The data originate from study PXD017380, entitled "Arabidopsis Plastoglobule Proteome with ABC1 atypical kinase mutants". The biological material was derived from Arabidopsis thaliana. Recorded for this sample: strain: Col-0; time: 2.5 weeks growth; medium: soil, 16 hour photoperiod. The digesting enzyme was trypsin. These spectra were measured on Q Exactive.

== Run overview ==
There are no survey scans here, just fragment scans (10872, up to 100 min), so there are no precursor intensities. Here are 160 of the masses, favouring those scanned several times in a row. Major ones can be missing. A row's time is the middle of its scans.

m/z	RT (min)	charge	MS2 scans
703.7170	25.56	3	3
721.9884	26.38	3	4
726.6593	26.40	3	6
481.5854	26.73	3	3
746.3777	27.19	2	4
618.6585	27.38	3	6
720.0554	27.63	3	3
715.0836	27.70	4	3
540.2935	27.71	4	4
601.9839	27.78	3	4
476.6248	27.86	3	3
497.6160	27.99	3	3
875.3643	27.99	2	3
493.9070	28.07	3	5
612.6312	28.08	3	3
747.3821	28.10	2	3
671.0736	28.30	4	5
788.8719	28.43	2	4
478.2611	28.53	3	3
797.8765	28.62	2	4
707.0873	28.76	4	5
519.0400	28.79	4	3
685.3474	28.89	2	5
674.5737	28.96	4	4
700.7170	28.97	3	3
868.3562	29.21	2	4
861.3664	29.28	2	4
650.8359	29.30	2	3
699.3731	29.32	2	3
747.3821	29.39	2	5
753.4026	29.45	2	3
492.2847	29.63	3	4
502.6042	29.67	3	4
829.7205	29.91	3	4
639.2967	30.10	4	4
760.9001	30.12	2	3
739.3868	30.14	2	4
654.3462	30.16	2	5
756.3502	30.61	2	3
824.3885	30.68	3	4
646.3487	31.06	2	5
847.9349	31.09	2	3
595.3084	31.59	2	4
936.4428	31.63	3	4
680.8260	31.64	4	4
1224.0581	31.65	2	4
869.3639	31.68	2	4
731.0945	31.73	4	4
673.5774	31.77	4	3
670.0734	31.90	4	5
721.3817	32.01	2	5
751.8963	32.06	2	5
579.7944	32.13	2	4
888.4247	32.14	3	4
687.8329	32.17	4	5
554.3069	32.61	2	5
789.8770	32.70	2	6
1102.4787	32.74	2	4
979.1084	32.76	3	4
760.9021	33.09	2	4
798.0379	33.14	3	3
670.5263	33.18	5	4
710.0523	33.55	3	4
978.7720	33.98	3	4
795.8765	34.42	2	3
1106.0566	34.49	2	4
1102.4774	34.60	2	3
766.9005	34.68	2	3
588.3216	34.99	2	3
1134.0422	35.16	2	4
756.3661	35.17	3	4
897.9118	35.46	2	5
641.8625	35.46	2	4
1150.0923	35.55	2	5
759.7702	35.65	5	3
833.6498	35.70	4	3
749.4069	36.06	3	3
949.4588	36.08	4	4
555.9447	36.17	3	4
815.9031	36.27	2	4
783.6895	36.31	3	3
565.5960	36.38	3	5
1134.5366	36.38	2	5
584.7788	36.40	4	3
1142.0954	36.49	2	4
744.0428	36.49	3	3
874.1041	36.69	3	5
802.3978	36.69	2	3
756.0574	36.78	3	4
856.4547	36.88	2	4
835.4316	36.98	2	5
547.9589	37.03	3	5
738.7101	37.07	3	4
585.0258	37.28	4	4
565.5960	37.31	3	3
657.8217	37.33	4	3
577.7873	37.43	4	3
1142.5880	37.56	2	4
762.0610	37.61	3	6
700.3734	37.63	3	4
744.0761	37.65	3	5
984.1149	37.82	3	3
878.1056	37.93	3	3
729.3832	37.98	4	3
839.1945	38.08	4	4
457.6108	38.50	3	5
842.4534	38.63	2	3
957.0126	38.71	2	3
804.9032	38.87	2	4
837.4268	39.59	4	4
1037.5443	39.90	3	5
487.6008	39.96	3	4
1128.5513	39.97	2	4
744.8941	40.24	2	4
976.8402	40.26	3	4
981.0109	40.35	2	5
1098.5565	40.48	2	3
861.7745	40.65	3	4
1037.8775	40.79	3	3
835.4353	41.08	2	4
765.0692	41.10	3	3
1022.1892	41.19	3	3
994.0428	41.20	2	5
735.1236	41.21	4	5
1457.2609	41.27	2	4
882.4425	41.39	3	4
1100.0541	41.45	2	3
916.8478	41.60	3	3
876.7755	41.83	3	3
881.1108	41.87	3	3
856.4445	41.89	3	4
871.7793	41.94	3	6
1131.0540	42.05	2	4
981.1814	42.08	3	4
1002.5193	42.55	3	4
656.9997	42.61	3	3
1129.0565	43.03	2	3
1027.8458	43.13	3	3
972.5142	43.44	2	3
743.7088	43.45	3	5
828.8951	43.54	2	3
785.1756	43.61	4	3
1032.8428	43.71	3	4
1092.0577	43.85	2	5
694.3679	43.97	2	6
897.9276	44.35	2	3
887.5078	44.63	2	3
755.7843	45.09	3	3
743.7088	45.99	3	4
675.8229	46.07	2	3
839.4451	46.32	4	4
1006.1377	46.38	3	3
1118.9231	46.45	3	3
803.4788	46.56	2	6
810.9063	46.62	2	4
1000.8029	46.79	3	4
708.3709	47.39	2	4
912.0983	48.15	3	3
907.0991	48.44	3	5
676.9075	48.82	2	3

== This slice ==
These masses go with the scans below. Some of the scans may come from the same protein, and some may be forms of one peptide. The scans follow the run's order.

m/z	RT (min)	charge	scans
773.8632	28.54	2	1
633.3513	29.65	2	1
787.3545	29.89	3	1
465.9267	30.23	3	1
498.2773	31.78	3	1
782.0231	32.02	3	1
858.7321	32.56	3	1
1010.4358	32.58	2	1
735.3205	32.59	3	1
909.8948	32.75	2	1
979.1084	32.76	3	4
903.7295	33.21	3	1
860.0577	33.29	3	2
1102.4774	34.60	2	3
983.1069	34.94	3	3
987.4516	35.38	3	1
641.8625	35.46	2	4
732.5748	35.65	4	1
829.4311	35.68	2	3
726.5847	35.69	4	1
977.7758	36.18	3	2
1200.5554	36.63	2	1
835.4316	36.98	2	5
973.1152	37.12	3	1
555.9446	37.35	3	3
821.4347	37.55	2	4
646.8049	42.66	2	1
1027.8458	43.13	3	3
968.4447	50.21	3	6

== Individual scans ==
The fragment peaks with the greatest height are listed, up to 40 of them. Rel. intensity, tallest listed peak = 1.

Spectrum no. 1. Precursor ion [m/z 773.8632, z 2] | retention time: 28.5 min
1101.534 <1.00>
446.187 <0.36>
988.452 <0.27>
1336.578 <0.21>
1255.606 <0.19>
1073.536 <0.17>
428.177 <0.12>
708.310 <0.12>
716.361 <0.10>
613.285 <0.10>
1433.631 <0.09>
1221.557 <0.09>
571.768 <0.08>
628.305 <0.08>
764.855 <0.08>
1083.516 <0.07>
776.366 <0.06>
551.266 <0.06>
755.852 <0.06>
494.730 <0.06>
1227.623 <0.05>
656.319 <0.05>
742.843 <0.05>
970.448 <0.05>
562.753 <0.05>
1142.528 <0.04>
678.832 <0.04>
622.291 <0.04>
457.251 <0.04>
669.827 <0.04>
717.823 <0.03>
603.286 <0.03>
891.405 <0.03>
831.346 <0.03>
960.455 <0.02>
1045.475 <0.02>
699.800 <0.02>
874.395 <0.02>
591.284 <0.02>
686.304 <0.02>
Annotated peaks: 446.187 = y5 | 831.346 = y9 | 1221.557 = y12 +SFR | 1336.578 = y13 +D | 1433.631 = y14 +P | 1101.534 = b10 | 551.266 = b10++ | 1255.606 = b12 +PG | 628.305 = b12++ | 678.832 = b13++ +T | 428.177 = y5-H2O | 708.310 = y14-H2O++ | 1083.516 = b10-H2O | 591.284 = b11-NH3++ | 669.827 = b13-H2O++ | 1073.536 = a10 | 764.855 = p-H2O++ | 603.286 = int PDSFR
Candidate: LPDSFRPSSNPGTGD
Est. probability: 99%
Protein: Plastid-lipid-associated protein 6, chloroplastic (PAP6, Q9LW57)

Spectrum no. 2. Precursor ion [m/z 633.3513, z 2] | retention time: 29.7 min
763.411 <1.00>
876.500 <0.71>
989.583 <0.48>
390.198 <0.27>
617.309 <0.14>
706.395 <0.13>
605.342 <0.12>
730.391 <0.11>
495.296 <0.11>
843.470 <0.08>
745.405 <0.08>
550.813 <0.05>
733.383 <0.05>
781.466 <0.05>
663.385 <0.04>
Annotated peaks: 605.342 = y4 | 706.395 = y5 +T | 763.411 = y6 +G | 876.500 = y7 +L | 989.583 = y8 +L | 495.296 = y8++ | 390.198 = b3 +FEL | 745.405 = y6-H2O | 550.813 = y9-H2O++
Candidate: FELLGTC[+57.0215]K[+57.0215]IK
Est. probability: 65%
Other contenders: FELLGTC[+57.0215]KIK[+57.0215], probability 5%; anything else, probability 30%
Too few site-determining ions to place the modification firmly.
Protein: Plastid-lipid-associated protein 6, chloroplastic (PAP6, Q9LW57), if the peptide is right

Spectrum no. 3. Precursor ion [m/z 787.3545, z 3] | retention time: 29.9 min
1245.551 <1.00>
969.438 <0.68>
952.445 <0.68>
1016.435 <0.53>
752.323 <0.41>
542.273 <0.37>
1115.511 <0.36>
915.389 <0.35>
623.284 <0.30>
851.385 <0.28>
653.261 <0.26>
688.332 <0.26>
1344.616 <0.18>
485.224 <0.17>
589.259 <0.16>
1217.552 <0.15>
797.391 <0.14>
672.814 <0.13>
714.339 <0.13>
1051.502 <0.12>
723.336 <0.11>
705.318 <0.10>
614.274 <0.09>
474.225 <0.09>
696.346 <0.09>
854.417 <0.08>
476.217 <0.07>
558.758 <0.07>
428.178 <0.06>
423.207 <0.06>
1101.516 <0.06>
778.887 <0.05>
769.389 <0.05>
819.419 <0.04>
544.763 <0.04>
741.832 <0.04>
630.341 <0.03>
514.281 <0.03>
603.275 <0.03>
Annotated peaks: 423.207 = y3 +TM[+15.9949]R | 653.261 = y5 +DD | 752.323 = y6 +V | 915.389 = y7 +Y | 1016.435 = y8 +T | 1115.511 = y9 +V | 542.273 = b5 | 696.346 = b7 +PG | 797.391 = b8 +T | 854.417 = b9 +G | 969.438 = b10 +D | 485.224 = b10++ | 558.758 = b11++ +F | 1245.551 = b12 +E | 623.284 = b12++ | 1344.616 = b13 +V | 672.814 = b13++ | 723.336 = b14++ +T | 589.259 = y5-CH4SO | 688.332 = y6-CH4SO | 851.385 = y7-CH4SO | 952.445 = y8-CH4SO | 1051.502 = y9-CH4SO | 476.217 = b10-H2O++ | 614.274 = b12-H2O++ | 714.339 = b14-H2O++ | 1217.552 = a12 | 428.178 = int PGTGD
Candidate: RPSSNPGTGDFEVTYVDDTM[+15.9949]R
Est. probability: 99%
Protein: Plastid-lipid-associated protein 6, chloroplastic (PAP6, Q9LW57)

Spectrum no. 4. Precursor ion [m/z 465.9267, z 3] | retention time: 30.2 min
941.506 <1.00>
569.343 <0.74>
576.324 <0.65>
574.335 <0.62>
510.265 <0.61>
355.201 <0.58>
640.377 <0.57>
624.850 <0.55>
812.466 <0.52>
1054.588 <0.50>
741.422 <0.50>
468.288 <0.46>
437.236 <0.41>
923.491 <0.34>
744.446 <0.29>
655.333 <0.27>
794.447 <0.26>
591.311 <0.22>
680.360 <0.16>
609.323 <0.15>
Annotated peaks: 468.288 = y4 | 569.343 = y5 +T | 640.377 = y6 +A | 741.422 = y7 +T | 812.466 = y8 +A | 941.506 = y9 +E | 1054.588 = y10 +L | 576.324 = y11++ +P | 624.850 = y12++ +P | 655.333 = b6 | 794.447 = y8-H2O | 923.491 = y9-H2O | 437.236 = int PPLE | 609.323 = int PPLEAT
Candidate: FPPLEATATLAHK
Est. probability: 99%
Protein: Plastid-lipid-associated protein 6, chloroplastic (PAP6, Q9LW57)

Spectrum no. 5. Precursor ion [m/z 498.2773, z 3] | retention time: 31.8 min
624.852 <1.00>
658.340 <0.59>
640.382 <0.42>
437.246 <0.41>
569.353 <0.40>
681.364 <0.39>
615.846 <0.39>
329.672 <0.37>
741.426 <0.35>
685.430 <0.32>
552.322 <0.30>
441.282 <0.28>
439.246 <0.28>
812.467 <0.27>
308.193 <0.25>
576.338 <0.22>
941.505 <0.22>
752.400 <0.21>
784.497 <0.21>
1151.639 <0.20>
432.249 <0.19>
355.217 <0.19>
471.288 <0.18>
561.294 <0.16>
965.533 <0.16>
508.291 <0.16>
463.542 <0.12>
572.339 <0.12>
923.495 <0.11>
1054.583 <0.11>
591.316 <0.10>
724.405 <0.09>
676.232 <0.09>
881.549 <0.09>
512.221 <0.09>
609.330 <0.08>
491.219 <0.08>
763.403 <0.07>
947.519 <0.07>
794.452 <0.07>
Relative to scan 4, this peptide measures about 97.05 Da heavier. Shared peaks include scan 4's y6, y7, y8, y9, y10 and y12++. Moved by the same mass: scan 4's b6 to 752.400 (b7 here).
Annotated peaks: 640.382 = y6 | 741.426 = y7 +T | 812.467 = y8 +A | 941.505 = y9 +E | 1054.583 = y10 +L | 1151.639 = y11 +P | 624.852 = y12++ +P | 552.322 = b5 | 681.364 = b6 +E | 752.400 = b7 +A | 724.405 = y7-NH3 | 794.452 = y8-H2O | 923.495 = y9-H2O | 615.846 = y12-H2O++ | 609.330 = int PPLEAT
Candidate: PFPPLEATATLAHK
Est. probability: 99%
Protein: Plastid-lipid-associated protein 6, chloroplastic (PAP6, Q9LW57)

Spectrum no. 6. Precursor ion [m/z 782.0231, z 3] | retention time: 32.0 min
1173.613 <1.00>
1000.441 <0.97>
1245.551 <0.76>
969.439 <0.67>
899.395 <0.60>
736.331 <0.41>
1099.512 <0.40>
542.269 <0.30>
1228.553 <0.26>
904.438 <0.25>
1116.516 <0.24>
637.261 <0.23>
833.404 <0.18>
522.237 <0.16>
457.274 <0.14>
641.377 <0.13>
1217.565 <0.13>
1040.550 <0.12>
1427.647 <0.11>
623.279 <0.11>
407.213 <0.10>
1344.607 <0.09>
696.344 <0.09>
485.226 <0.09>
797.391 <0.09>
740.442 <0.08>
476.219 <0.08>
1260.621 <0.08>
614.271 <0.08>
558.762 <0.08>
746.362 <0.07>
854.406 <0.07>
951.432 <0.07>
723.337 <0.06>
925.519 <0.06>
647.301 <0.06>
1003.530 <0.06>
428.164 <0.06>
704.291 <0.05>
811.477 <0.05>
Compared with scan 3, the neutral mass is about 15.99 Da lighter. Shared peaks include scan 3's b8, b9, b10, b10++, b11++, b12, b12++ and b14++. Shifted by that mass: scan 3's y5 to 637.261, y6 to 736.331, y7 to 899.395, y8 to 1000.441, y9 to 1099.512.
Annotated peaks: 522.237 = y4 | 637.261 = y5 +D | 736.331 = y6 +V | 899.395 = y7 +Y | 1000.441 = y8 +T | 1099.512 = y9 +V | 1228.553 = y10 +E | 542.269 = b5 | 696.344 = b7 +PG | 797.391 = b8 +T | 854.406 = b9 +G | 969.439 = b10 +D | 485.226 = b10++ | 1116.516 = b11 +F | 558.762 = b11++ | 1245.551 = b12 +E | 623.279 = b12++ | 723.337 = b14++ +VT | 951.432 = b10-H2O | 476.219 = b10-H2O++ | 614.271 = b12-H2O++ | 1427.647 = b14-H2O | 1217.565 = a12
Candidate: RPSSNPGTGDFEVTYVDDTMR
Est. probability: 99%
Protein: Plastid-lipid-associated protein 6, chloroplastic (PAP6, Q9LW57)

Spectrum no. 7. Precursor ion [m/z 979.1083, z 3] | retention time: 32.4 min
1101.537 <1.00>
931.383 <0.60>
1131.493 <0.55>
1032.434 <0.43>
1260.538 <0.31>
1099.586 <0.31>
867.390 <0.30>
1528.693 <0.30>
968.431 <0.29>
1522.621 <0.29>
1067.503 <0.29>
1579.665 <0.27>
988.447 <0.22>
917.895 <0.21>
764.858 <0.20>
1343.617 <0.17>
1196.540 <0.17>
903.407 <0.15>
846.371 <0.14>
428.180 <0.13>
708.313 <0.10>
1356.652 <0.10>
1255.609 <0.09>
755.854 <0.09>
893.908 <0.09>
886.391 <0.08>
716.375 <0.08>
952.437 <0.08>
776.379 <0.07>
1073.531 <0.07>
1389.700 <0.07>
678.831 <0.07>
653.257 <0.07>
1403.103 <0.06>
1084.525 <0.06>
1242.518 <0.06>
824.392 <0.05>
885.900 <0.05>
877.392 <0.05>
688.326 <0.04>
Annotated peaks: 931.383 = y7 | 1032.434 = y8 +T | 1131.493 = y9 +V | 1260.538 = y10 +E | 1522.621 = y12 +DF | 1579.665 = y13 +G | 917.895 = y16++ +PGT | 716.375 = b6 | 1101.537 = b10 | 1255.609 = b12 +PG | 1356.652 = b13 +T | 678.831 = b13++ | 1528.693 = b15 +GD | 764.858 = b15++ | 952.437 = b18++ +FEV | 1242.518 = y10-H2O | 1403.103 = y25-NH3++ | 1084.525 = b10-NH3 | 755.854 = b15-H2O++ | 893.908 = b17-H2O++ | 1073.531 = a10 | 428.180 = int PGTGD
Candidate: LPDSFRPSSNPGTGDFEVTYVDDTM[+31.9898]R
Est. probability: 35%
Other contenders: anything else, probability 65%
Protein: Plastid-lipid-associated protein 6, chloroplastic (PAP6, Q9LW57), if the peptide is right

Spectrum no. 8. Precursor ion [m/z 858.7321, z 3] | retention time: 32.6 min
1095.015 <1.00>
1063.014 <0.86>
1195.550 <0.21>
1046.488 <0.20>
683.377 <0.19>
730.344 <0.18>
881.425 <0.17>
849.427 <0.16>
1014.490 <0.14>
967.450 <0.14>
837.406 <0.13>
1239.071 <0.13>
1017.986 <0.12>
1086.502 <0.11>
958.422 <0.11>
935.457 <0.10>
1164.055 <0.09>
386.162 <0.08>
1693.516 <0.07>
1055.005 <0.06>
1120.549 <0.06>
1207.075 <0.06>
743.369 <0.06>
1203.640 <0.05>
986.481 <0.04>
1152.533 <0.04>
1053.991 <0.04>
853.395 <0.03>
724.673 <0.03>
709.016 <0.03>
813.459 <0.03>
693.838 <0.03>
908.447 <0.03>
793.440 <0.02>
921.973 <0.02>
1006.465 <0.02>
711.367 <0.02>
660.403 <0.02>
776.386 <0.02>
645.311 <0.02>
Annotated peaks: 793.440 = y6 | 908.447 = y7 +D | 693.838 = y11++ | 743.369 = y12++ +V | 881.425 = y14++ +FE | 967.450 = y16++ +GD | 1017.986 = y17++ +T | 1046.488 = y18++ +G | 1095.015 = y19++ +P | 1195.550 = y21++ +SN | 1239.071 = y22++ +S | 386.162 = b4 | 1006.465 = y8-NH3 | 849.427 = y14-CH4SO++ | 935.457 = y16-CH4SO++ | 1014.490 = y18-CH4SO++ | 1063.014 = y19-CH4SO++ | 1086.502 = y19-NH3++ | 1207.075 = y22-CH4SO++
Candidate: PSSNPGTGDFEVTYVDDTM[+15.9949]RITR
Est. probability: 99%
Protein: Plastid-lipid-associated protein 6, chloroplastic (PAP6, Q9LW57)

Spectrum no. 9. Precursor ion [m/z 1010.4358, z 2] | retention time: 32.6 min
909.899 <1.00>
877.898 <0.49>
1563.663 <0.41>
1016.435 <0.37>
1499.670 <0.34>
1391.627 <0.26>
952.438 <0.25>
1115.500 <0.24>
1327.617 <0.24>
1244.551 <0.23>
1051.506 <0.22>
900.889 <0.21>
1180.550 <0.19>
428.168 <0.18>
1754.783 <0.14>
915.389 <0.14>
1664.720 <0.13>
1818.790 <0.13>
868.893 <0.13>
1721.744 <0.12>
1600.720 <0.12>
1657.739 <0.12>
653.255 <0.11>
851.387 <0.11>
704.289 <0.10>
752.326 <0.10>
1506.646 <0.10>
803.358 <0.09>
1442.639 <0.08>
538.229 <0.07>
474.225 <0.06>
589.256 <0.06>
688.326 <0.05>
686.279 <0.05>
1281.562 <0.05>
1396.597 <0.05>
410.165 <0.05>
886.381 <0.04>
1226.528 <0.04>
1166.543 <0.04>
Relative to scan 3, this peptide measures about 340.18 Da lighter. Shared peaks include scan 3's y5, y6, y7, y8 and y9.
Annotated peaks: 538.229 = y4 | 653.255 = y5 +D | 752.326 = y6 +V | 915.389 = y7 +Y | 1016.435 = y8 +T | 1115.500 = y9 +V | 1244.551 = y10 +E | 1391.627 = y11 +F | 1506.646 = y12 +D | 1563.663 = y13 +G | 1664.720 = y14 +T | 1721.744 = y15 +G | 1818.790 = y16 +P | 909.899 = y16++ | 589.256 = y5-CH4SO | 688.326 = y6-CH4SO | 851.387 = y7-CH4SO | 952.438 = y8-CH4SO | 1051.506 = y9-CH4SO | 1180.550 = y10-CH4SO | 1226.528 = y10-H2O | 1327.617 = y11-CH4SO | 1442.639 = y12-CH4SO | 1499.670 = y13-CH4SO | 1600.720 = y14-CH4SO | 1657.739 = y15-CH4SO | 1754.783 = y16-CH4SO | 877.898 = y16-CH4SO++ | 900.889 = y16-H2O++
Candidate: SNPGTGDFEVTYVDDTM[+15.9949]R
Est. probability: 99%
Protein: Plastid-lipid-associated protein 6, chloroplastic (PAP6, Q9LW57)

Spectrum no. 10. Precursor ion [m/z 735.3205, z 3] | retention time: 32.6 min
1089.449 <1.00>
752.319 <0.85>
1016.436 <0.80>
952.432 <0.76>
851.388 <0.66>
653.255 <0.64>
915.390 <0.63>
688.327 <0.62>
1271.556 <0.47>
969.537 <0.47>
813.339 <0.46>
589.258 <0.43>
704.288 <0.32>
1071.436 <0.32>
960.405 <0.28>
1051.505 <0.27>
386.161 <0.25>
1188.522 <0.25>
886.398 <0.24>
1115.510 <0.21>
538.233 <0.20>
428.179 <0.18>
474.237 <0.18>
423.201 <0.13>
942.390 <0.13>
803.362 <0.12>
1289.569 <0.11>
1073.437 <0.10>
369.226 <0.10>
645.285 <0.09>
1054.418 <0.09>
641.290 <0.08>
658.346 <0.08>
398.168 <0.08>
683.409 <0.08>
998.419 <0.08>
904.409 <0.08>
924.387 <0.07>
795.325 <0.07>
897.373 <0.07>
Against scan 3, the neutral mass is about 156.10 Da lighter. Shared peaks include that scan's y3, y5, y6, y7, y8 and y9. Moved by the same mass: scan 3's b5 to 386.161 (b4 here), b8 to 641.290 (b7 here), b10 to 813.339 (b9 here), b12 to 1089.449 (b11 here), b13 to 1188.522 (b12 here).
Annotated peaks: 423.201 = y3 +TM[+15.9949]R | 538.233 = y4 +D | 653.255 = y5 +D | 752.319 = y6 +V | 915.390 = y7 +Y | 1016.436 = y8 +T | 1115.510 = y9 +V | 386.161 = b4 | 641.290 = b7 +PGT | 813.339 = b9 +GD | 960.405 = b10 +F | 1089.449 = b11 +E | 1188.522 = b12 +V | 1289.569 = b13 +T | 589.258 = y5-CH4SO | 688.327 = y6-CH4SO | 851.388 = y7-CH4SO | 897.373 = y7-H2O | 952.432 = y8-CH4SO | 998.419 = y8-H2O | 1051.505 = y9-CH4SO | 795.325 = b9-H2O | 942.390 = b10-H2O | 1071.436 = b11-H2O | 1271.556 = b13-H2O | 428.179 = int PGTGD
Candidate: PSSNPGTGDFEVTYVDDTM[+15.9949]R
Est. probability: 99%
Protein: Plastid-lipid-associated protein 6, chloroplastic (PAP6, Q9LW57)

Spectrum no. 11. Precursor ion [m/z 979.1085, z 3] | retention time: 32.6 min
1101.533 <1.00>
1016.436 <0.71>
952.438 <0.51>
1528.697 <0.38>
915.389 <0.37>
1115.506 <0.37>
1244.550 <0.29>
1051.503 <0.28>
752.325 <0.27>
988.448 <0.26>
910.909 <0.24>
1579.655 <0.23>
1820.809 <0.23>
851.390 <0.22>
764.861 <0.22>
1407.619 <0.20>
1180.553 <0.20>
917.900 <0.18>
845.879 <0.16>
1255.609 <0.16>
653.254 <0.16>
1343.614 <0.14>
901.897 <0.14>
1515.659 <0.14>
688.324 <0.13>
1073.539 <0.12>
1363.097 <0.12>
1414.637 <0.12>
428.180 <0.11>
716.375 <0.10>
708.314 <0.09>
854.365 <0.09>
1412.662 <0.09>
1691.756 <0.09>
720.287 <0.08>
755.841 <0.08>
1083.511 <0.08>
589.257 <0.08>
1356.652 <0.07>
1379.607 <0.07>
Annotated peaks: nothing assigned
Candidate: unidentified

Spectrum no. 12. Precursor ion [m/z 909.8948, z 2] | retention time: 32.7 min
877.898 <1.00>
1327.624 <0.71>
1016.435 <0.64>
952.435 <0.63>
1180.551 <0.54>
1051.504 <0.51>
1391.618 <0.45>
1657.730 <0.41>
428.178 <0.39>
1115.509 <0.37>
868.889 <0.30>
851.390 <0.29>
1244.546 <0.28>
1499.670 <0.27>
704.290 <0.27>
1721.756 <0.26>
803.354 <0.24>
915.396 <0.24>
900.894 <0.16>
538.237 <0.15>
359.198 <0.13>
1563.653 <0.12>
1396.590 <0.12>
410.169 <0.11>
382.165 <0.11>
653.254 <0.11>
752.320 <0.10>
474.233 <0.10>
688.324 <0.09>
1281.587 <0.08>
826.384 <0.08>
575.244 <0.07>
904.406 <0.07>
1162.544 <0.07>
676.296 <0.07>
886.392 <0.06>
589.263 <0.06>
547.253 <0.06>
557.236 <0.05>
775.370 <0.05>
Relative to scan 9, this peptide measures about 201.08 Da lighter. Recurring here: that scan's y6, y7, y8, y9, y10, y11, y13 and y15.
Annotated peaks: 538.237 = y4 | 653.254 = y5 +D | 752.320 = y6 +V | 915.396 = y7 +Y | 1016.435 = y8 +T | 1115.509 = y9 +V | 1244.546 = y10 +E | 1391.618 = y11 +F | 1563.653 = y13 +GD | 1721.756 = y15 +GT | 428.178 = b5 | 575.244 = b6 +F | 704.290 = b7 +E | 803.354 = b8 +V | 904.406 = b9 +T | 1281.587 = b12 +YVD | 1396.590 = b13 +D | 474.233 = y4-CH4SO | 589.263 = y5-CH4SO | 688.324 = y6-CH4SO | 851.390 = y7-CH4SO | 952.435 = y8-CH4SO | 1051.504 = y9-CH4SO | 1180.551 = y10-CH4SO | 1327.624 = y11-CH4SO | 1499.670 = y13-CH4SO | 1657.730 = y15-CH4SO | 410.169 = b5-H2O | 557.236 = b6-H2O | 886.392 = b9-H2O | 547.253 = a6 | 676.296 = a7 | 877.898 = p-CH4SO++ | 900.894 = p-H2O++
Candidate: PGTGDFEVTYVDDTM[+15.9949]R
Est. probability: 99%
Protein: Plastid-lipid-associated protein 6, chloroplastic (PAP6, Q9LW57)

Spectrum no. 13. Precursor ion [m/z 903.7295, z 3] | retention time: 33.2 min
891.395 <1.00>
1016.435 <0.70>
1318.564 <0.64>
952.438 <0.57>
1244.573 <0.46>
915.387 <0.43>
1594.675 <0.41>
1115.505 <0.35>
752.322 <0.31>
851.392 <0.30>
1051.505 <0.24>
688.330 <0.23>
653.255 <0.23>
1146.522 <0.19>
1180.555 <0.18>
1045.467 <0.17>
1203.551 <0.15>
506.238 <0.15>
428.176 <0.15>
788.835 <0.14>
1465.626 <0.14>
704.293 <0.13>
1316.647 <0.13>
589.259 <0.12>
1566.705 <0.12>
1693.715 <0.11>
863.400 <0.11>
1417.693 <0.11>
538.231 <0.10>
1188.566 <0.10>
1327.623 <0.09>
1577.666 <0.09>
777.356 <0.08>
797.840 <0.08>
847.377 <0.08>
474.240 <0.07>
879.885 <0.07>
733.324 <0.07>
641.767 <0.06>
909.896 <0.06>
Compared with scan 3, the neutral mass is about 349.12 Da heavier. The peaks in common include scan 3's y5, y6, y7, y8 and y9. Moved by the same mass: that scan's b5 to 891.395 (b8 here), b7 to 1045.467 (b10 here), b8 to 1146.522 (b11 here), b9 to 1203.551 (b12 here), b10 to 1318.564 (b13 here).
Annotated peaks: 538.231 = y4 | 653.255 = y5 +D | 752.322 = y6 +V | 915.387 = y7 +Y | 1016.435 = y8 +T | 1115.505 = y9 +V | 909.896 = y16++ | 506.238 = b4 | 777.356 = b7 +PSS | 891.395 = b8 +N | 1045.467 = b10 +PG | 1146.522 = b11 +T | 1203.551 = b12 +G | 1318.564 = b13 +D | 1465.626 = b14 +F | 733.324 = b14++ | 1594.675 = b15 +E | 797.840 = b15++ | 847.377 = b16++ +V | 589.259 = y5-CH4SO | 688.330 = y6-CH4SO | 851.392 = y7-CH4SO | 952.438 = y8-CH4SO | 1051.505 = y9-CH4SO | 1180.555 = y10-CH4SO | 1327.623 = y11-CH4SO | 1577.666 = b15-NH3 | 788.835 = b15-H2O++ | 863.400 = a8 | 428.176 = int PGTGD
Candidate: DSFRPSSNPGTGDFEVTYVDDTM[+15.9949]R
Est. probability: 99%
Protein: Plastid-lipid-associated protein 6, chloroplastic (PAP6, Q9LW57)

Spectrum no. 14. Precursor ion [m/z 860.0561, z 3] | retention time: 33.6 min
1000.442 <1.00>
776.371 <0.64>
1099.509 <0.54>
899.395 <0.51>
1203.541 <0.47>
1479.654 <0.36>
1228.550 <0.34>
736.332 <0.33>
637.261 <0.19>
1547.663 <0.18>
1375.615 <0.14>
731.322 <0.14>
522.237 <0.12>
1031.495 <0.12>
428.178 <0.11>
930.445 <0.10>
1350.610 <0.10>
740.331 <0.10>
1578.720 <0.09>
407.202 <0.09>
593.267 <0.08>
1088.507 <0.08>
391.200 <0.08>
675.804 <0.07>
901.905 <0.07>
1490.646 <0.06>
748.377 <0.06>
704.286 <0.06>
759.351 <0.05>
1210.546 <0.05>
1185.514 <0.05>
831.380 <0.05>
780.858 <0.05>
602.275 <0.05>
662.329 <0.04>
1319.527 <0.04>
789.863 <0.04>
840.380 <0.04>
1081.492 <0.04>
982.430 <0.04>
Compared with scan 6, the neutral mass is about 234.10 Da heavier. The peaks in common include scan 6's y4, y5, y6, y7, y8, y9 and y10. Moved by the same mass: that scan's b5 to 776.371 (b7 here), b7 to 930.445 (b9 here), b8 to 1031.495 (b10 here), b9 to 1088.507 (b11 here), b10 to 1203.541 (b12 here).
Annotated peaks: 407.202 = y3 +TMR | 522.237 = y4 +D | 637.261 = y5 +D | 736.332 = y6 +V | 899.395 = y7 +Y | 1000.442 = y8 +T | 1099.509 = y9 +V | 1228.550 = y10 +E | 1375.615 = y11 +F | 1490.646 = y12 +D | 1547.663 = y13 +G | 901.905 = y16++ +PGT | 662.329 = b6 | 776.371 = b7 +N | 930.445 = b9 +PG | 1031.495 = b10 +T | 1088.507 = b11 +G | 1203.541 = b12 +D | 602.275 = b12++ | 1350.610 = b13 +F | 675.804 = b13++ | 1479.654 = b14 +E | 740.331 = b14++ | 1578.720 = b15 +V | 789.863 = b15++ | 840.380 = b16++ +T | 982.430 = y8-H2O | 1081.492 = y9-H2O | 1210.546 = y10-H2O | 759.351 = b7-NH3 | 593.267 = b12-H2O++ | 731.322 = b14-H2O++ | 780.858 = b15-H2O++ | 831.380 = b16-H2O++ | 748.377 = a7 | 428.178 = int PGTGD
Candidate: SFRPSSNPGTGDFEVTYVDDTMR
Est. probability: 99%
Protein: Plastid-lipid-associated protein 6, chloroplastic (PAP6, Q9LW57)

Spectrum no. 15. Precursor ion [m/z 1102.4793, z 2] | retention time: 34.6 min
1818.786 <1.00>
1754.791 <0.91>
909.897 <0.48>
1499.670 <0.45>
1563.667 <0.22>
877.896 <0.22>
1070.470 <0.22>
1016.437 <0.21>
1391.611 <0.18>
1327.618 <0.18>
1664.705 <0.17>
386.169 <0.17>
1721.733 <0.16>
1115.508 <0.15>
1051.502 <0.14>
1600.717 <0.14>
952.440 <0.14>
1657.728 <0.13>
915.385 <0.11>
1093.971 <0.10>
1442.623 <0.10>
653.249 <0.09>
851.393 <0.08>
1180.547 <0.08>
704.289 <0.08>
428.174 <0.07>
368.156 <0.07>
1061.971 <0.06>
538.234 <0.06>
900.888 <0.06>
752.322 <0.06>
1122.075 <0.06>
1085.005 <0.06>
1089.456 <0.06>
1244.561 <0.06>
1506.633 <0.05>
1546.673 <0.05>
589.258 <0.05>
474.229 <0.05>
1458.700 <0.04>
The same neutral mass as scan 10, in a different charge state, but 2 min later. Shared peaks include scan 10's b4, b11, y4, y5, y6, y7, y8 and y9.
Annotated peaks: 538.234 = y4 | 653.249 = y5 +D | 752.322 = y6 +V | 915.385 = y7 +Y | 1016.437 = y8 +T | 1115.508 = y9 +V | 1244.561 = y10 +E | 1391.611 = y11 +F | 1506.633 = y12 +D | 1563.667 = y13 +G | 1664.705 = y14 +T | 1721.733 = y15 +G | 1818.786 = y16 +P | 909.897 = y16++ | 386.169 = b4 | 1089.456 = b11 | 474.229 = y4-CH4SO | 589.258 = y5-CH4SO | 851.393 = y7-CH4SO | 952.440 = y8-CH4SO | 1051.502 = y9-CH4SO | 1180.547 = y10-CH4SO | 1327.618 = y11-CH4SO | 1499.670 = y13-CH4SO | 1600.717 = y14-CH4SO | 1657.728 = y15-CH4SO | 1754.791 = y16-CH4SO | 877.896 = y16-CH4SO++ | 900.888 = y16-H2O++ | 368.156 = b4-H2O | 1070.470 = p-CH4SO++ | 1093.971 = p-NH3++ | 428.174 = int PGTGD
Candidate: PSSNPGTGDFEVTYVDDTM[+15.9949]R
Est. probability: 99%
Protein: Plastid-lipid-associated protein 6, chloroplastic (PAP6, Q9LW57)

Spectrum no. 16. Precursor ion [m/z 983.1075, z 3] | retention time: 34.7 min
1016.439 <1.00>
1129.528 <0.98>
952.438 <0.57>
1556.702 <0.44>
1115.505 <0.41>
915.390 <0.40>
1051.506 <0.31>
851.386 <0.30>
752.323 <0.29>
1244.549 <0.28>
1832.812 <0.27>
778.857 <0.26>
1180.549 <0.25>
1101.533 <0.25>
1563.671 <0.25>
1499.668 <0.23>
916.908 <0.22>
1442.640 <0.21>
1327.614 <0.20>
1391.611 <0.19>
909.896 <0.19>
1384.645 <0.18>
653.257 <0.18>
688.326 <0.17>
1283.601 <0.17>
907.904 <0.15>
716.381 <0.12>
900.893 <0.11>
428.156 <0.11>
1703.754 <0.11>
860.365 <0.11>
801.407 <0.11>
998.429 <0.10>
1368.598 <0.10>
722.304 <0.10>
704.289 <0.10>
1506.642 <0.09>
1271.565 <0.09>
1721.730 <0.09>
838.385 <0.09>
Annotated peaks: 653.257 = y5 | 752.323 = y6 +V | 915.390 = y7 +Y | 1016.439 = y8 +T | 1115.505 = y9 +V | 1244.549 = y10 +E | 1391.611 = y11 +F | 1506.642 = y12 +D | 1563.671 = y13 +G | 1721.730 = y15 +GT | 909.896 = y16++ +P | 716.381 = b6 | 1129.528 = b10 | 1283.601 = b12 +PG | 1384.645 = b13 +T | 1556.702 = b15 +GD | 778.857 = b15++ | 1703.754 = b16 +F | 1832.812 = b17 +E | 916.908 = b17++ | 688.326 = y6-CH4SO | 851.386 = y7-CH4SO | 952.438 = y8-CH4SO | 998.429 = y8-H2O | 1051.506 = y9-CH4SO | 1180.549 = y10-CH4SO | 1327.614 = y11-CH4SO | 1442.640 = y12-CH4SO | 1499.668 = y13-CH4SO | 900.893 = y16-H2O++ | 907.904 = b17-H2O++ | 1101.533 = a10
Candidate: LPDSFRPS[+27.9949]SNPGTGDFEVTYVDDTM[+15.9949]R
Est. probability: 40%
Other contenders: LPDSFRPSS[+27.9949]NPGTGDFEVTYVDDTM[+15.9949]R, probability 40%; LPDS[+27.9949]FRPSSNPGTGDFEVTYVDDTM[+15.9949]R, probability 5%; anything else, probability 15%
Too few site-determining ions to place the modification firmly.
Protein: Plastid-lipid-associated protein 6, chloroplastic (PAP6, Q9LW57)

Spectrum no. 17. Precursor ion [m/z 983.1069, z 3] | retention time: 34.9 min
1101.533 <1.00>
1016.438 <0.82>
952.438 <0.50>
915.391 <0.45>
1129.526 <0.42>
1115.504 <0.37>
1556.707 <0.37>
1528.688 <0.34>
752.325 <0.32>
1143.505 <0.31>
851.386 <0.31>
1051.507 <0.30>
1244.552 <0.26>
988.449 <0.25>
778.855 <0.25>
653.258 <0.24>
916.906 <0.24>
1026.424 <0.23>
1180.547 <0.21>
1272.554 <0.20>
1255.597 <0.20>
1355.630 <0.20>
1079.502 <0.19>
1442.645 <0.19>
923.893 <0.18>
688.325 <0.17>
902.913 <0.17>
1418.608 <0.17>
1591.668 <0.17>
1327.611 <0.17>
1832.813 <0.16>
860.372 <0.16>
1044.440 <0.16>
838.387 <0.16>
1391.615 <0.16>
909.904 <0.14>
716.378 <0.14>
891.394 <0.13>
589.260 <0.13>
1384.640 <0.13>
Annotated peaks: 653.258 = y5 | 752.325 = y6 +V | 915.391 = y7 +Y | 1016.438 = y8 +T | 1115.504 = y9 +V | 1244.552 = y10 +E | 1391.615 = y11 +F | 923.893 = y16++ | 716.378 = b6 | 1101.533 = b10 | 1255.597 = b12 +PG | 1384.640 = b13 +T[+27.9949] | 1556.707 = b15 +GD | 778.855 = b15++ | 1832.813 = b17 +FE | 916.906 = b17++ | 589.260 = y5-CH4SO | 688.325 = y6-CH4SO | 851.386 = y7-CH4SO | 952.438 = y8-CH4SO | 1051.507 = y9-CH4SO | 1180.547 = y10-CH4SO | 1327.611 = y11-CH4SO | 1442.645 = y12-CH4SO
Candidate: LPDSFRPSSNPGT[+27.9949]GDFEVTYVDDTM[+15.9949]R
Est. probability: 15%
Other contenders: LPDSFRPS[+27.9949]SNPGTGDFEVTYVDDTM[+15.9949]R, probability 10%; LPDSFRPSS[+27.9949]NPGTGDFEVTYVDDTM[+15.9949]R, probability 10%; anything else, probability 65%
Too few site-determining ions to place the modification firmly.
Protein: Plastid-lipid-associated protein 6, chloroplastic (PAP6, Q9LW57), if the peptide is right

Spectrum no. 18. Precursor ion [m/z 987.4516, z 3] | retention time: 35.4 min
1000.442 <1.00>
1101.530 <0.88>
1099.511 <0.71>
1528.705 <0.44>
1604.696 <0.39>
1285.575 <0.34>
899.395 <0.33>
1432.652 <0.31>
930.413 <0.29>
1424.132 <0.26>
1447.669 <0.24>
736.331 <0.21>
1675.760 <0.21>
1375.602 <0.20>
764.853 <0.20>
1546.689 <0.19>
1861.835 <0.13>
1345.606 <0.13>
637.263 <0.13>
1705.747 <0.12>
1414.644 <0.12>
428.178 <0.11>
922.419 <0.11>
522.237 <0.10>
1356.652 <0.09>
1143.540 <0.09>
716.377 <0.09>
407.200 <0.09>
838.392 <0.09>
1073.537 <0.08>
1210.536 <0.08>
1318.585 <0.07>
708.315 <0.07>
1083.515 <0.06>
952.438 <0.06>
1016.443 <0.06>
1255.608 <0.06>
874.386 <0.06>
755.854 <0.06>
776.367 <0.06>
Compared with scan 14, this peptide measures about 382.19 Da heavier. Recurring here: scan 14's y4, y5, y6, y7, y8 and y9. Moved by the same mass: scan 14's b14 to 1861.835 (b17 here).
Annotated peaks: 522.237 = y4 | 637.263 = y5 +D | 736.331 = y6 +V | 899.395 = y7 +Y | 1000.442 = y8 +T | 1099.511 = y9 +V | 1285.575 = y10 +E[+57.0215] | 1432.652 = y11 +F | 1604.696 = y13 +GD | 1705.747 = y14 +T | 930.413 = y16++ +PG | 1375.602 = y24++ | 1424.132 = y25++ +P | 716.377 = b6 | 1101.530 = b10 | 1255.608 = b12 +PG | 1356.652 = b13 +T | 1528.705 = b15 +GD | 764.853 = b15++ | 1675.760 = b16 +F | 838.392 = b16++ | 1861.835 = b17 +E[+57.0215] | 1414.644 = y11-H2O | 708.315 = y11-NH3++ | 1083.515 = b10-H2O | 755.854 = b15-H2O++ | 922.419 = b17-H2O++ | 1073.537 = a10 | 428.178 = int PGTGD
Candidate: LPDSFRPSSNPGTGDFE[+57.0215]VTYVDDTMR
Est. probability: 90%
Protein: Plastid-lipid-associated protein 6, chloroplastic (PAP6, Q9LW57)

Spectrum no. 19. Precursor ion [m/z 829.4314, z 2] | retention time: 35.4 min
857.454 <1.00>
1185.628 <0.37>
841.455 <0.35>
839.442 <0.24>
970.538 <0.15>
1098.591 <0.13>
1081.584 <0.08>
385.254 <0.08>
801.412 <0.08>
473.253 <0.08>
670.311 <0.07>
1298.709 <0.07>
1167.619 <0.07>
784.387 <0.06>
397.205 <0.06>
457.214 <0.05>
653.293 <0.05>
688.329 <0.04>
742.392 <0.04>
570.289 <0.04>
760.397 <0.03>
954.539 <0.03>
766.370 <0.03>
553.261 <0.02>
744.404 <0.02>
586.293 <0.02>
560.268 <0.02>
Annotated peaks: 385.254 = y3 +IPR | 760.397 = y6 +P[+15.9949]FD | 857.454 = y7 +P | 970.538 = y8 +I | 1098.591 = y9 +Q | 1185.628 = y10 +S | 1298.709 = y11 +L | 560.268 = b6 | 688.329 = b7 +Q | 801.412 = b8 +I | 742.392 = y6-H2O | 839.442 = y7-H2O | 1167.619 = y10-H2O | 670.311 = b7-H2O | 784.387 = b8-NH3
Candidate: TSGNLSQIPP[+15.9949]FDIPR
Est. probability: 40%
Other contenders: TSGNLSQIP[+15.9949]PFDIPR, probability 30%; anything else, probability 30%
Too few site-determining ions to place the modification firmly.
Protein: Plastid-lipid-associated protein 6, chloroplastic (PAP6, Q9LW57), if the peptide is right

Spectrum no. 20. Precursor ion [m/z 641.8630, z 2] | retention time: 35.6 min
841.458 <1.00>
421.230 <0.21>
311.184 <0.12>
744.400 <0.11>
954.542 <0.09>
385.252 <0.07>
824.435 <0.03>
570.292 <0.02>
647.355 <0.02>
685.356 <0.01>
Annotated peaks: 385.252 = y3 +IPR | 647.355 = y5 +FD | 744.400 = y6 +P | 841.458 = y7 +P | 421.230 = y7++ | 954.542 = y8 +I | 824.435 = y7-NH3 | 570.292 = int PPFDI
Candidate: LSQIPPFDIPR
Est. probability: 99%
Protein: Plastid-lipid-associated protein 6, chloroplastic (PAP6, Q9LW57)

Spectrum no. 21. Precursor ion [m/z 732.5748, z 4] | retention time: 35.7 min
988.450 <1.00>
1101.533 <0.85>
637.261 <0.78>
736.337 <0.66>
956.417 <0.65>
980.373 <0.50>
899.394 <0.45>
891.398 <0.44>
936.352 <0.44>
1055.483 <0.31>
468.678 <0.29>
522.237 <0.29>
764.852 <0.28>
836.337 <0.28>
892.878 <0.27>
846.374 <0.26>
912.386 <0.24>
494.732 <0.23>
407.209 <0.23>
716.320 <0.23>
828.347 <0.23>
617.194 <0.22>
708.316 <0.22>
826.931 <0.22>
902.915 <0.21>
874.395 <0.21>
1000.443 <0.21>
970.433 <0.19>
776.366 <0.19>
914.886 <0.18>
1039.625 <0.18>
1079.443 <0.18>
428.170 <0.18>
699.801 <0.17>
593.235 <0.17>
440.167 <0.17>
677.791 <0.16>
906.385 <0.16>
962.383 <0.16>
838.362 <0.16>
Annotated peaks: 407.209 = y3 +TMR | 522.237 = y4 +D | 637.261 = y5 +D | 736.337 = y6 +V | 899.394 = y7 +Y | 1000.443 = y8 +T | 906.385 = y24+++ | 1101.533 = b10 | 764.852 = b15++ | 914.886 = b17++ +FE[+23.9581] | 962.383 = y17-NH3++
Candidate: LPDSFRPSSNPGTGDFEVTYVDDTMR, carrying an aluminium ion in place of three protons (+23.958 Da) at an undetermined site
Est. probability: 40%
Other contenders: anything else, probability 60%
Protein: Plastid-lipid-associated protein 6, chloroplastic (PAP6, Q9LW57), if the peptide is right

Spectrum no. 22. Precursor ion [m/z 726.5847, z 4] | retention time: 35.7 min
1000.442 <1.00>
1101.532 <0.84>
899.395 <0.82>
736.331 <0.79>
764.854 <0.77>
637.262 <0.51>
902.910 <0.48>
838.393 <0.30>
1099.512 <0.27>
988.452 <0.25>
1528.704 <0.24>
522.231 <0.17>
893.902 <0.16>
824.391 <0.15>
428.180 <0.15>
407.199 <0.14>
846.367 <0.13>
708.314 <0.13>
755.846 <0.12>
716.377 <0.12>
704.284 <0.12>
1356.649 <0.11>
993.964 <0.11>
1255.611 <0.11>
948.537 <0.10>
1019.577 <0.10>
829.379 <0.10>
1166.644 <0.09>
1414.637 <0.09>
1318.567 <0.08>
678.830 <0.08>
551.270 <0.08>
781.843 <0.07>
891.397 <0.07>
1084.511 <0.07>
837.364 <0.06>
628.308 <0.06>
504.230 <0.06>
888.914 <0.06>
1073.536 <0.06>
Compared with scan 18, this peptide measures about 57.02 Da lighter. Recurring here: that scan's b15++, b16++, y4, y5, y6, y7, y8 and y9.
Annotated peaks: 522.231 = y4 | 637.262 = y5 +D | 736.331 = y6 +V | 899.395 = y7 +Y | 1000.442 = y8 +T | 1099.512 = y9 +V | 716.377 = b6 | 1101.532 = b10 | 551.270 = b10++ | 1255.611 = b12 +PG | 628.308 = b12++ | 1356.649 = b13 +T | 678.830 = b13++ | 1528.704 = b15 +GD | 764.854 = b15++ | 838.393 = b16++ +F | 902.910 = b17++ +E | 1084.511 = b20++ +VTY | 504.230 = y4-H2O | 755.846 = b15-H2O++ | 829.379 = b16-H2O++ | 893.902 = b17-H2O++ | 993.964 = b19-H2O++ | 1073.536 = a10 | 428.180 = int PGTGD
Candidate: LPDSFRPSSNPGTGDFEVTYVDDTMR
Est. probability: 90%
Protein: Plastid-lipid-associated protein 6, chloroplastic (PAP6, Q9LW57)

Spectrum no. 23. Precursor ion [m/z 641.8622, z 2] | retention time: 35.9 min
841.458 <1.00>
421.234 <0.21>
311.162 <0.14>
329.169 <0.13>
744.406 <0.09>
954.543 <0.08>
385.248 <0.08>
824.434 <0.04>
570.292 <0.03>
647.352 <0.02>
Same precursor as scan 20 and at about the same time. Shared peaks include that scan's y5, y6, y7, y7++ and y8.
Annotated peaks: 647.352 = y5 | 744.406 = y6 +P | 841.458 = y7 +P | 421.234 = y7++ | 954.543 = y8 +I | 824.434 = y7-NH3 | 570.292 = int PPFDI
Candidate: LSQIPPFDIPR
Est. probability: 90%
Protein: Plastid-lipid-associated protein 6, chloroplastic (PAP6, Q9LW57)

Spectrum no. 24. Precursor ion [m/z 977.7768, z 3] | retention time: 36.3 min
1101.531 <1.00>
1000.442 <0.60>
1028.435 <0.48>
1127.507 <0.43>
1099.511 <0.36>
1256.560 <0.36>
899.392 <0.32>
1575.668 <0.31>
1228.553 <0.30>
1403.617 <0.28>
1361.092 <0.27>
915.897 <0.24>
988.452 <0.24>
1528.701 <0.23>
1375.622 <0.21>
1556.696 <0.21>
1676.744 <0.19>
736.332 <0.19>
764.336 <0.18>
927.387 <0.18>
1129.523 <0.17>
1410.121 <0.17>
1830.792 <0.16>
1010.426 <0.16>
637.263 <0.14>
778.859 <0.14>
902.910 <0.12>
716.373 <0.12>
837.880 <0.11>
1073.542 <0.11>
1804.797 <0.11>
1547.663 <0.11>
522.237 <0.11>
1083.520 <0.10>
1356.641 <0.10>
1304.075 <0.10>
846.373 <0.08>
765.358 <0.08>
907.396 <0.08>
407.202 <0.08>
Relative to scan 22, the neutral mass is about 28.00 Da heavier. Recurring here: that scan's b10, b13, b15, b17++, y4, y5, y6 and y7. Moved by the same mass: scan 22's y8 to 1028.435, y9 to 1127.507.
Annotated peaks: 407.202 = y3 +TMR | 522.237 = y4 +D | 637.263 = y5 +D | 736.332 = y6 +V | 899.392 = y7 +Y | 1028.435 = y8 +T[+27.9949] | 1127.507 = y9 +V | 1256.560 = y10 +E | 1403.617 = y11 +F | 1575.668 = y13 +GD | 1830.792 = y16 +PGT | 915.897 = y16++ | 1361.092 = y24++ | 716.373 = b6 | 1101.531 = b10 | 1356.641 = b13 +PGT | 1528.701 = b15 +GD | 1804.797 = b17 +FE | 902.910 = b17++ | 1010.426 = y8-H2O | 907.396 = y16-NH3++ | 1083.520 = b10-H2O | 1073.542 = a10
Candidate: LPDSFRPSSNPGTGDFEVT[+27.9949]YVDDTMR
Est. probability: 80%
Other contenders: LPDSFRPSSNPGT[+27.9949]GDFEVTYVDDTMR, probability 5%; anything else, probability 15%
Too few site-determining ions to place the modification firmly.
Protein: Plastid-lipid-associated protein 6, chloroplastic (PAP6, Q9LW57)

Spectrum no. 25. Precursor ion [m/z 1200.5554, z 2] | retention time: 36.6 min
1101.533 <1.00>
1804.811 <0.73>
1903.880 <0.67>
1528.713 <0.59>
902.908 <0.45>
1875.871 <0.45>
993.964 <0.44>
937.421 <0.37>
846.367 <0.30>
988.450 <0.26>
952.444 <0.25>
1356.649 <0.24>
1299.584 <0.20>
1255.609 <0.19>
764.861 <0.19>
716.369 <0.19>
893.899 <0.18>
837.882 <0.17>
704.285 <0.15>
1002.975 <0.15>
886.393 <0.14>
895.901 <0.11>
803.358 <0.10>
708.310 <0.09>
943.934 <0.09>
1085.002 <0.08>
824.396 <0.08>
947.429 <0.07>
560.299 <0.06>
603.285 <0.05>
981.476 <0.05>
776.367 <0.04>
Relative to scan 22, this peptide measures about 503.21 Da lighter. Shared peaks include scan 22's b6, b10, b12, b13, b15, b15++ and b17++.
Annotated peaks: 1299.584 = y12 | 716.369 = b6 | 1101.533 = b10 | 1255.609 = b12 +PG | 1356.649 = b13 +T | 1528.713 = b15 +GD | 764.861 = b15++ | 1804.811 = b17 +FE | 902.908 = b17++ | 1903.880 = b18 +V | 952.444 = b18++ | 1002.975 = b19++ +T | 893.899 = b17-H2O++ | 943.934 = b18-NH3++ | 993.964 = b19-H2O++ | 603.285 = int PDSFR
Candidate: LPDSFRPSSNPGTGDFEVTYVD
Est. probability: 90%
Protein: Plastid-lipid-associated protein 6, chloroplastic (PAP6, Q9LW57)

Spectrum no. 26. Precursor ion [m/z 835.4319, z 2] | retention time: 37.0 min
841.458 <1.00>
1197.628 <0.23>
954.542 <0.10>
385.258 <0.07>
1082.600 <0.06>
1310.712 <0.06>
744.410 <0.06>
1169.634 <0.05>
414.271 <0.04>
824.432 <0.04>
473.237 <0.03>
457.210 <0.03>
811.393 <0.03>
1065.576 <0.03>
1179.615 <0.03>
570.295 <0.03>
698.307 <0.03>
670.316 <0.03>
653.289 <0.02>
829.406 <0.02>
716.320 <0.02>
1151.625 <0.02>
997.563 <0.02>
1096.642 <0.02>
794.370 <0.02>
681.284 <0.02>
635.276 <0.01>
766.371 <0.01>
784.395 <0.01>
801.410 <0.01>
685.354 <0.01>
Against scan 20, the neutral mass is about 387.14 Da heavier. The peaks in common include that scan's y3, y6, y7 and y8.
Annotated peaks: 385.258 = y3 +IPR | 744.410 = y6 +PFD | 841.458 = y7 +P | 954.542 = y8 +I | 1082.600 = y9 +Q | 1197.628 = y10 +S[+27.9949] | 1310.712 = y11 +L | 473.237 = b5 | 716.320 = b7 +S[+27.9949]Q | 829.406 = b8 +I | 824.432 = y7-NH3 | 1065.576 = y9-NH3 | 1179.615 = y10-H2O | 698.307 = b7-H2O | 811.393 = b8-H2O | 801.410 = a8 | 457.210 = int PPFD | 570.295 = int PPFDI
Candidate: TSGNLS[+27.9949]QIPPFDIPR
Est. probability: 90%
Protein: Plastid-lipid-associated protein 6, chloroplastic (PAP6, Q9LW57)

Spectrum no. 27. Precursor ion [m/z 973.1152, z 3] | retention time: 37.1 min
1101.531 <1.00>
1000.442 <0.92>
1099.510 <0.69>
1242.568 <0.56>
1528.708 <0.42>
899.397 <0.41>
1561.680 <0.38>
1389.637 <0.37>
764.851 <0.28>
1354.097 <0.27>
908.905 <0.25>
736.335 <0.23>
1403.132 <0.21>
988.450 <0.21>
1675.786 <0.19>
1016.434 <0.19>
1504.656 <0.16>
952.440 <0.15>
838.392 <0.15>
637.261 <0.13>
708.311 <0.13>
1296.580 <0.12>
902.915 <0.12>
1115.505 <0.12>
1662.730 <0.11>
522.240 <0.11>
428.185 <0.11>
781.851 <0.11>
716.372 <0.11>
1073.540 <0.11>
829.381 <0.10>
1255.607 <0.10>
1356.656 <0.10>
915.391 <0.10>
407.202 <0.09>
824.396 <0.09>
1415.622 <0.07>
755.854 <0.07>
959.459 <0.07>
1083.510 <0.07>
Compared with scan 22, this peptide measures about 14.01 Da heavier. The peaks in common include that scan's b15++, b16++, y4, y5, y6, y7, y8 and y9.
Annotated peaks: 407.202 = y3 +TMR | 522.240 = y4 +D | 637.261 = y5 +D | 736.335 = y6 +V | 899.397 = y7 +Y | 1000.442 = y8 +T | 1099.510 = y9 +V | 1242.568 = y10 +E[+14.0157] | 1389.637 = y11 +F | 1504.656 = y12 +D | 1561.680 = y13 +G | 1662.730 = y14 +T | 908.905 = y16++ +PG | 1296.580 = y23++ | 1354.097 = y24++ +D | 716.372 = b6 | 1101.531 = b10 | 1255.607 = b12 +PG | 1356.656 = b13 +T | 1528.708 = b15 +GD | 764.851 = b15++ | 1675.786 = b16 +F | 838.392 = b16++ | 959.459 = b18++ +E[+14.0157]V | 1083.510 = b10-H2O | 755.854 = b15-H2O++ | 829.381 = b16-H2O++ | 1073.540 = a10
Candidate: LPDSFRPSSNPGTGDFE[+14.0157]VTYVDDTMR
Est. probability: 90%
Protein: Plastid-lipid-associated protein 6, chloroplastic (PAP6, Q9LW57)

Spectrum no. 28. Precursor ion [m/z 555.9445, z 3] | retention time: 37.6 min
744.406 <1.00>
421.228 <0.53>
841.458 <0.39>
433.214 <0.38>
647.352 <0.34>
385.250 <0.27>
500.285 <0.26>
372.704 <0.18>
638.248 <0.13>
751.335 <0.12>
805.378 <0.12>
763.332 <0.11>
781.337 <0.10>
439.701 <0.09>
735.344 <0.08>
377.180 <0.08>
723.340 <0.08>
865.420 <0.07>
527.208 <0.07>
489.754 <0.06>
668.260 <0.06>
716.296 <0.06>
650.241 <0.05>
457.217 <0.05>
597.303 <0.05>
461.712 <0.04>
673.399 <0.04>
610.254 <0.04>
Annotated peaks: nothing assigned
Candidate: no peptide assigned

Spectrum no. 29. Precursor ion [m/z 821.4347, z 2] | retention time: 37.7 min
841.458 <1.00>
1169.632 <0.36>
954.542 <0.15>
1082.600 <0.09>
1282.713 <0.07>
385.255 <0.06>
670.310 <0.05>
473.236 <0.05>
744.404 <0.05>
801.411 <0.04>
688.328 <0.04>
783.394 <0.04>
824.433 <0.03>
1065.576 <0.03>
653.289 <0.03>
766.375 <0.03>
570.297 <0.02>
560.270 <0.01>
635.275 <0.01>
Relative to scan 26, this peptide measures about 27.99 Da lighter. The peaks in common include scan 26's b5, y3, y6, y7, y8 and y9. Moved by the same mass: that scan's b7 to 688.328, b8 to 801.411, y10 to 1169.632, y11 to 1282.713.
Annotated peaks: 385.255 = y3 +IPR | 744.404 = y6 +PFD | 841.458 = y7 +P | 954.542 = y8 +I | 1082.600 = y9 +Q | 1169.632 = y10 +S | 1282.713 = y11 +L | 473.236 = b5 | 560.270 = b6 +S | 688.328 = b7 +Q | 801.411 = b8 +I | 824.433 = y7-NH3 | 1065.576 = y9-NH3 | 670.310 = b7-H2O | 783.394 = b8-H2O | 570.297 = int PPFDI
Candidate: TSGNLSQIPPFDIPR
Est. probability: 99%
Protein: Plastid-lipid-associated protein 6, chloroplastic (PAP6, Q9LW57)

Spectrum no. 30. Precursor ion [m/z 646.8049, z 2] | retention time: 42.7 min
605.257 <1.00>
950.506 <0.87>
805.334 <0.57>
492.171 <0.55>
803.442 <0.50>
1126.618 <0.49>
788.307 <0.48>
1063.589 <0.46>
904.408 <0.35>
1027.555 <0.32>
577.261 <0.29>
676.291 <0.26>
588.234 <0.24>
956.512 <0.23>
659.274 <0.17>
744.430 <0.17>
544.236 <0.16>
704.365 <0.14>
Annotated peaks: 492.171 = b4 | 605.257 = b5 +I | 676.291 = b6 +A | 805.334 = b7 +E | 904.408 = b8 +V | 588.234 = b5-NH3 | 788.307 = b7-NH3 | 577.261 = a5
Candidate: DFDNIAEVELGA
Est. probability: 90%
Protein: Plastid-lipid-associated protein 6, chloroplastic (PAP6, Q9LW57)

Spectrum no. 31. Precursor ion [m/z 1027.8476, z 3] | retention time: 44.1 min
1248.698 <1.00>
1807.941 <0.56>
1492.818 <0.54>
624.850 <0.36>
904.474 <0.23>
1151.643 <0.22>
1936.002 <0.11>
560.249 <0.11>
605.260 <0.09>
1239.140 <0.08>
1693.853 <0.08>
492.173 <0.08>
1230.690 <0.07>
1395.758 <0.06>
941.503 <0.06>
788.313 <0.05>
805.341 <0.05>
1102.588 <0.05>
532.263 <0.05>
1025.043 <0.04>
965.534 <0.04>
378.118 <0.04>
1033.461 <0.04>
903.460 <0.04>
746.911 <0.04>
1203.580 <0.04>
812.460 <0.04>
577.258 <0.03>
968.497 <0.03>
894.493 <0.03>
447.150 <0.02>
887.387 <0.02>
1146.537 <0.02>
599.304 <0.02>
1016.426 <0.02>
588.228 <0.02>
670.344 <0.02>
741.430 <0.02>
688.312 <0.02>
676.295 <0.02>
Relative to scan 5, this peptide measures about 1588.71 Da heavier. The peaks in common include that scan's y7, y8, y9, y11 and y12++.
Annotated peaks: 741.430 = y7 | 812.460 = y8 +A | 941.503 = y9 +E | 1151.643 = y11 +PL | 1248.698 = y12 +P | 624.850 = y12++ | 1395.758 = y13 +F | 1492.818 = y14 +P | 746.911 = y14++ | 1807.941 = y16 +PW[+31.9898] | 904.474 = y16++ | 1936.002 = y18 +GA | 968.497 = y18++ | 1025.043 = y19++ +L | 1239.140 = y23++ | 492.173 = b4 | 605.260 = b5 +I | 676.295 = b6 +A | 805.341 = b7 +E | 1033.461 = b9 +VE | 1146.537 = b10 +L | 1230.690 = y12-H2O | 1693.853 = y15-NH3 | 588.228 = b5-NH3 | 788.313 = b7-NH3 | 887.387 = b8-NH3 | 1016.426 = b9-NH3 | 560.249 = int PW[+31.9898]PF
Candidate: DFDNIAEVELGAPW[+31.9898]PFPPLEATATLAHK
Est. probability: 90%
Protein: Plastid-lipid-associated protein 6, chloroplastic (PAP6, Q9LW57)

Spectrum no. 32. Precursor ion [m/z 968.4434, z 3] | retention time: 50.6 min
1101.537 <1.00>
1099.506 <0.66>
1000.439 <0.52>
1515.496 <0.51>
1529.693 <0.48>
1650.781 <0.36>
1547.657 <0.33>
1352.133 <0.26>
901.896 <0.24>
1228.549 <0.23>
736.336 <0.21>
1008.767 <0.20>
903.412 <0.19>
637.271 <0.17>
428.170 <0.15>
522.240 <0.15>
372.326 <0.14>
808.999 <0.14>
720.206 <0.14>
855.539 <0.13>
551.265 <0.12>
The same neutral mass as scan 22, at another charge, but 15 min later. Shared peaks include scan 22's b10, b10++, y4, y5, y6, y8 and y9.
Annotated peaks: 522.240 = y4 | 637.271 = y5 +D | 736.336 = y6 +V | 1000.439 = y8 +TY | 1099.506 = y9 +V | 1228.549 = y10 +E | 1547.657 = y13 +GDF | 901.896 = y16++ +PGT | 1101.537 = b10 | 551.265 = b10++
Candidate: LPDSFRPSSNPGTGDFEVTYVDDTMR
Est. probability: 90%
Protein: Plastid-lipid-associated protein 6, chloroplastic (PAP6, Q9LW57)

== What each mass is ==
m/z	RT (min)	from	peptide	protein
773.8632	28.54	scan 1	LPDSFRPSSNPGTGD	PAP6
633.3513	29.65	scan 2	FELLGTC[+57.0215]K[+57.0215]IK (uncertain)	PAP6, if the peptide is right
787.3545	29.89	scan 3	RPSSNPGTGDFEVTYVDDTM[+15.9949]R	PAP6
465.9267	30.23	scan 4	FPPLEATATLAHK	PAP6
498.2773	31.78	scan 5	PFPPLEATATLAHK	PAP6
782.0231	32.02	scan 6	RPSSNPGTGDFEVTYVDDTMR	PAP6
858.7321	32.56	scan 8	PSSNPGTGDFEVTYVDDTM[+15.9949]RITR	PAP6
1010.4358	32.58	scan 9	SNPGTGDFEVTYVDDTM[+15.9949]R	PAP6
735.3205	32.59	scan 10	PSSNPGTGDFEVTYVDDTM[+15.9949]R	PAP6
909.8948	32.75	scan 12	PGTGDFEVTYVDDTM[+15.9949]R	PAP6
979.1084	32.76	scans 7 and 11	LPDSFRPSSNPGTGDFEVTYVDDTM[+31.9898]R (only a guess)	PAP6, if the peptide is right
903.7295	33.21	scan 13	DSFRPSSNPGTGDFEVTYVDDTM[+15.9949]R	PAP6
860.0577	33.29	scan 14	SFRPSSNPGTGDFEVTYVDDTMR	PAP6
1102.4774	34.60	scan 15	PSSNPGTGDFEVTYVDDTM[+15.9949]R	PAP6
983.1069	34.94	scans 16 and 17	LPDSFRPS[+27.9949]SNPGTGDFEVTYVDDTM[+15.9949]R (site uncertain)	PAP6
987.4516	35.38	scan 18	LPDSFRPSSNPGTGDFE[+57.0215]VTYVDDTMR	PAP6
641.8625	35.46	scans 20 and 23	LSQIPPFDIPR	PAP6
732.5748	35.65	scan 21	LPDSFRPSSNPGTGDFEVTYVDDTMR plus an aluminium ion in place of three protons (+23.958 Da), site not determined (only a guess)	PAP6, if the peptide is right
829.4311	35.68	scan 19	TSGNLSQIPP[+15.9949]FDIPR (only a guess)	PAP6, if the peptide is right
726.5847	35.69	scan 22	LPDSFRPSSNPGTGDFEVTYVDDTMR	PAP6
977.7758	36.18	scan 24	LPDSFRPSSNPGTGDFEVT[+27.9949]YVDDTMR (site uncertain)	PAP6
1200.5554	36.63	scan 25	LPDSFRPSSNPGTGDFEVTYVD	PAP6
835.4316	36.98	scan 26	TSGNLS[+27.9949]QIPPFDIPR	PAP6
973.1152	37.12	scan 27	LPDSFRPSSNPGTGDFE[+14.0157]VTYVDDTMR	PAP6
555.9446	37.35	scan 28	unlabelled	-
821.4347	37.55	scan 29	TSGNLSQIPPFDIPR	PAP6
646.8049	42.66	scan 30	DFDNIAEVELGA	PAP6
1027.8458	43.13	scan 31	DFDNIAEVELGAPW[+31.9898]PFPPLEATATLAHK	PAP6
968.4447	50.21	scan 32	LPDSFRPSSNPGTGDFEVTYVDDTMR	PAP6

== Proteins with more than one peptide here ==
- Scans 1, 3, 4, 5, 6, 8, 9, 10, 12, 13, 14, 15, 16, 18, 20, 22, 23, 24, 25, 26, 27, 29, 30, 31 and 32: 16 peptides of Plastid-lipid-associated protein 6, chloroplastic (PAP6, Q9LW57). These scans cover residues 182-209 and 229-272 of its 284 residues. Scans 2, 7, 17, 19 and 21 may belong here too.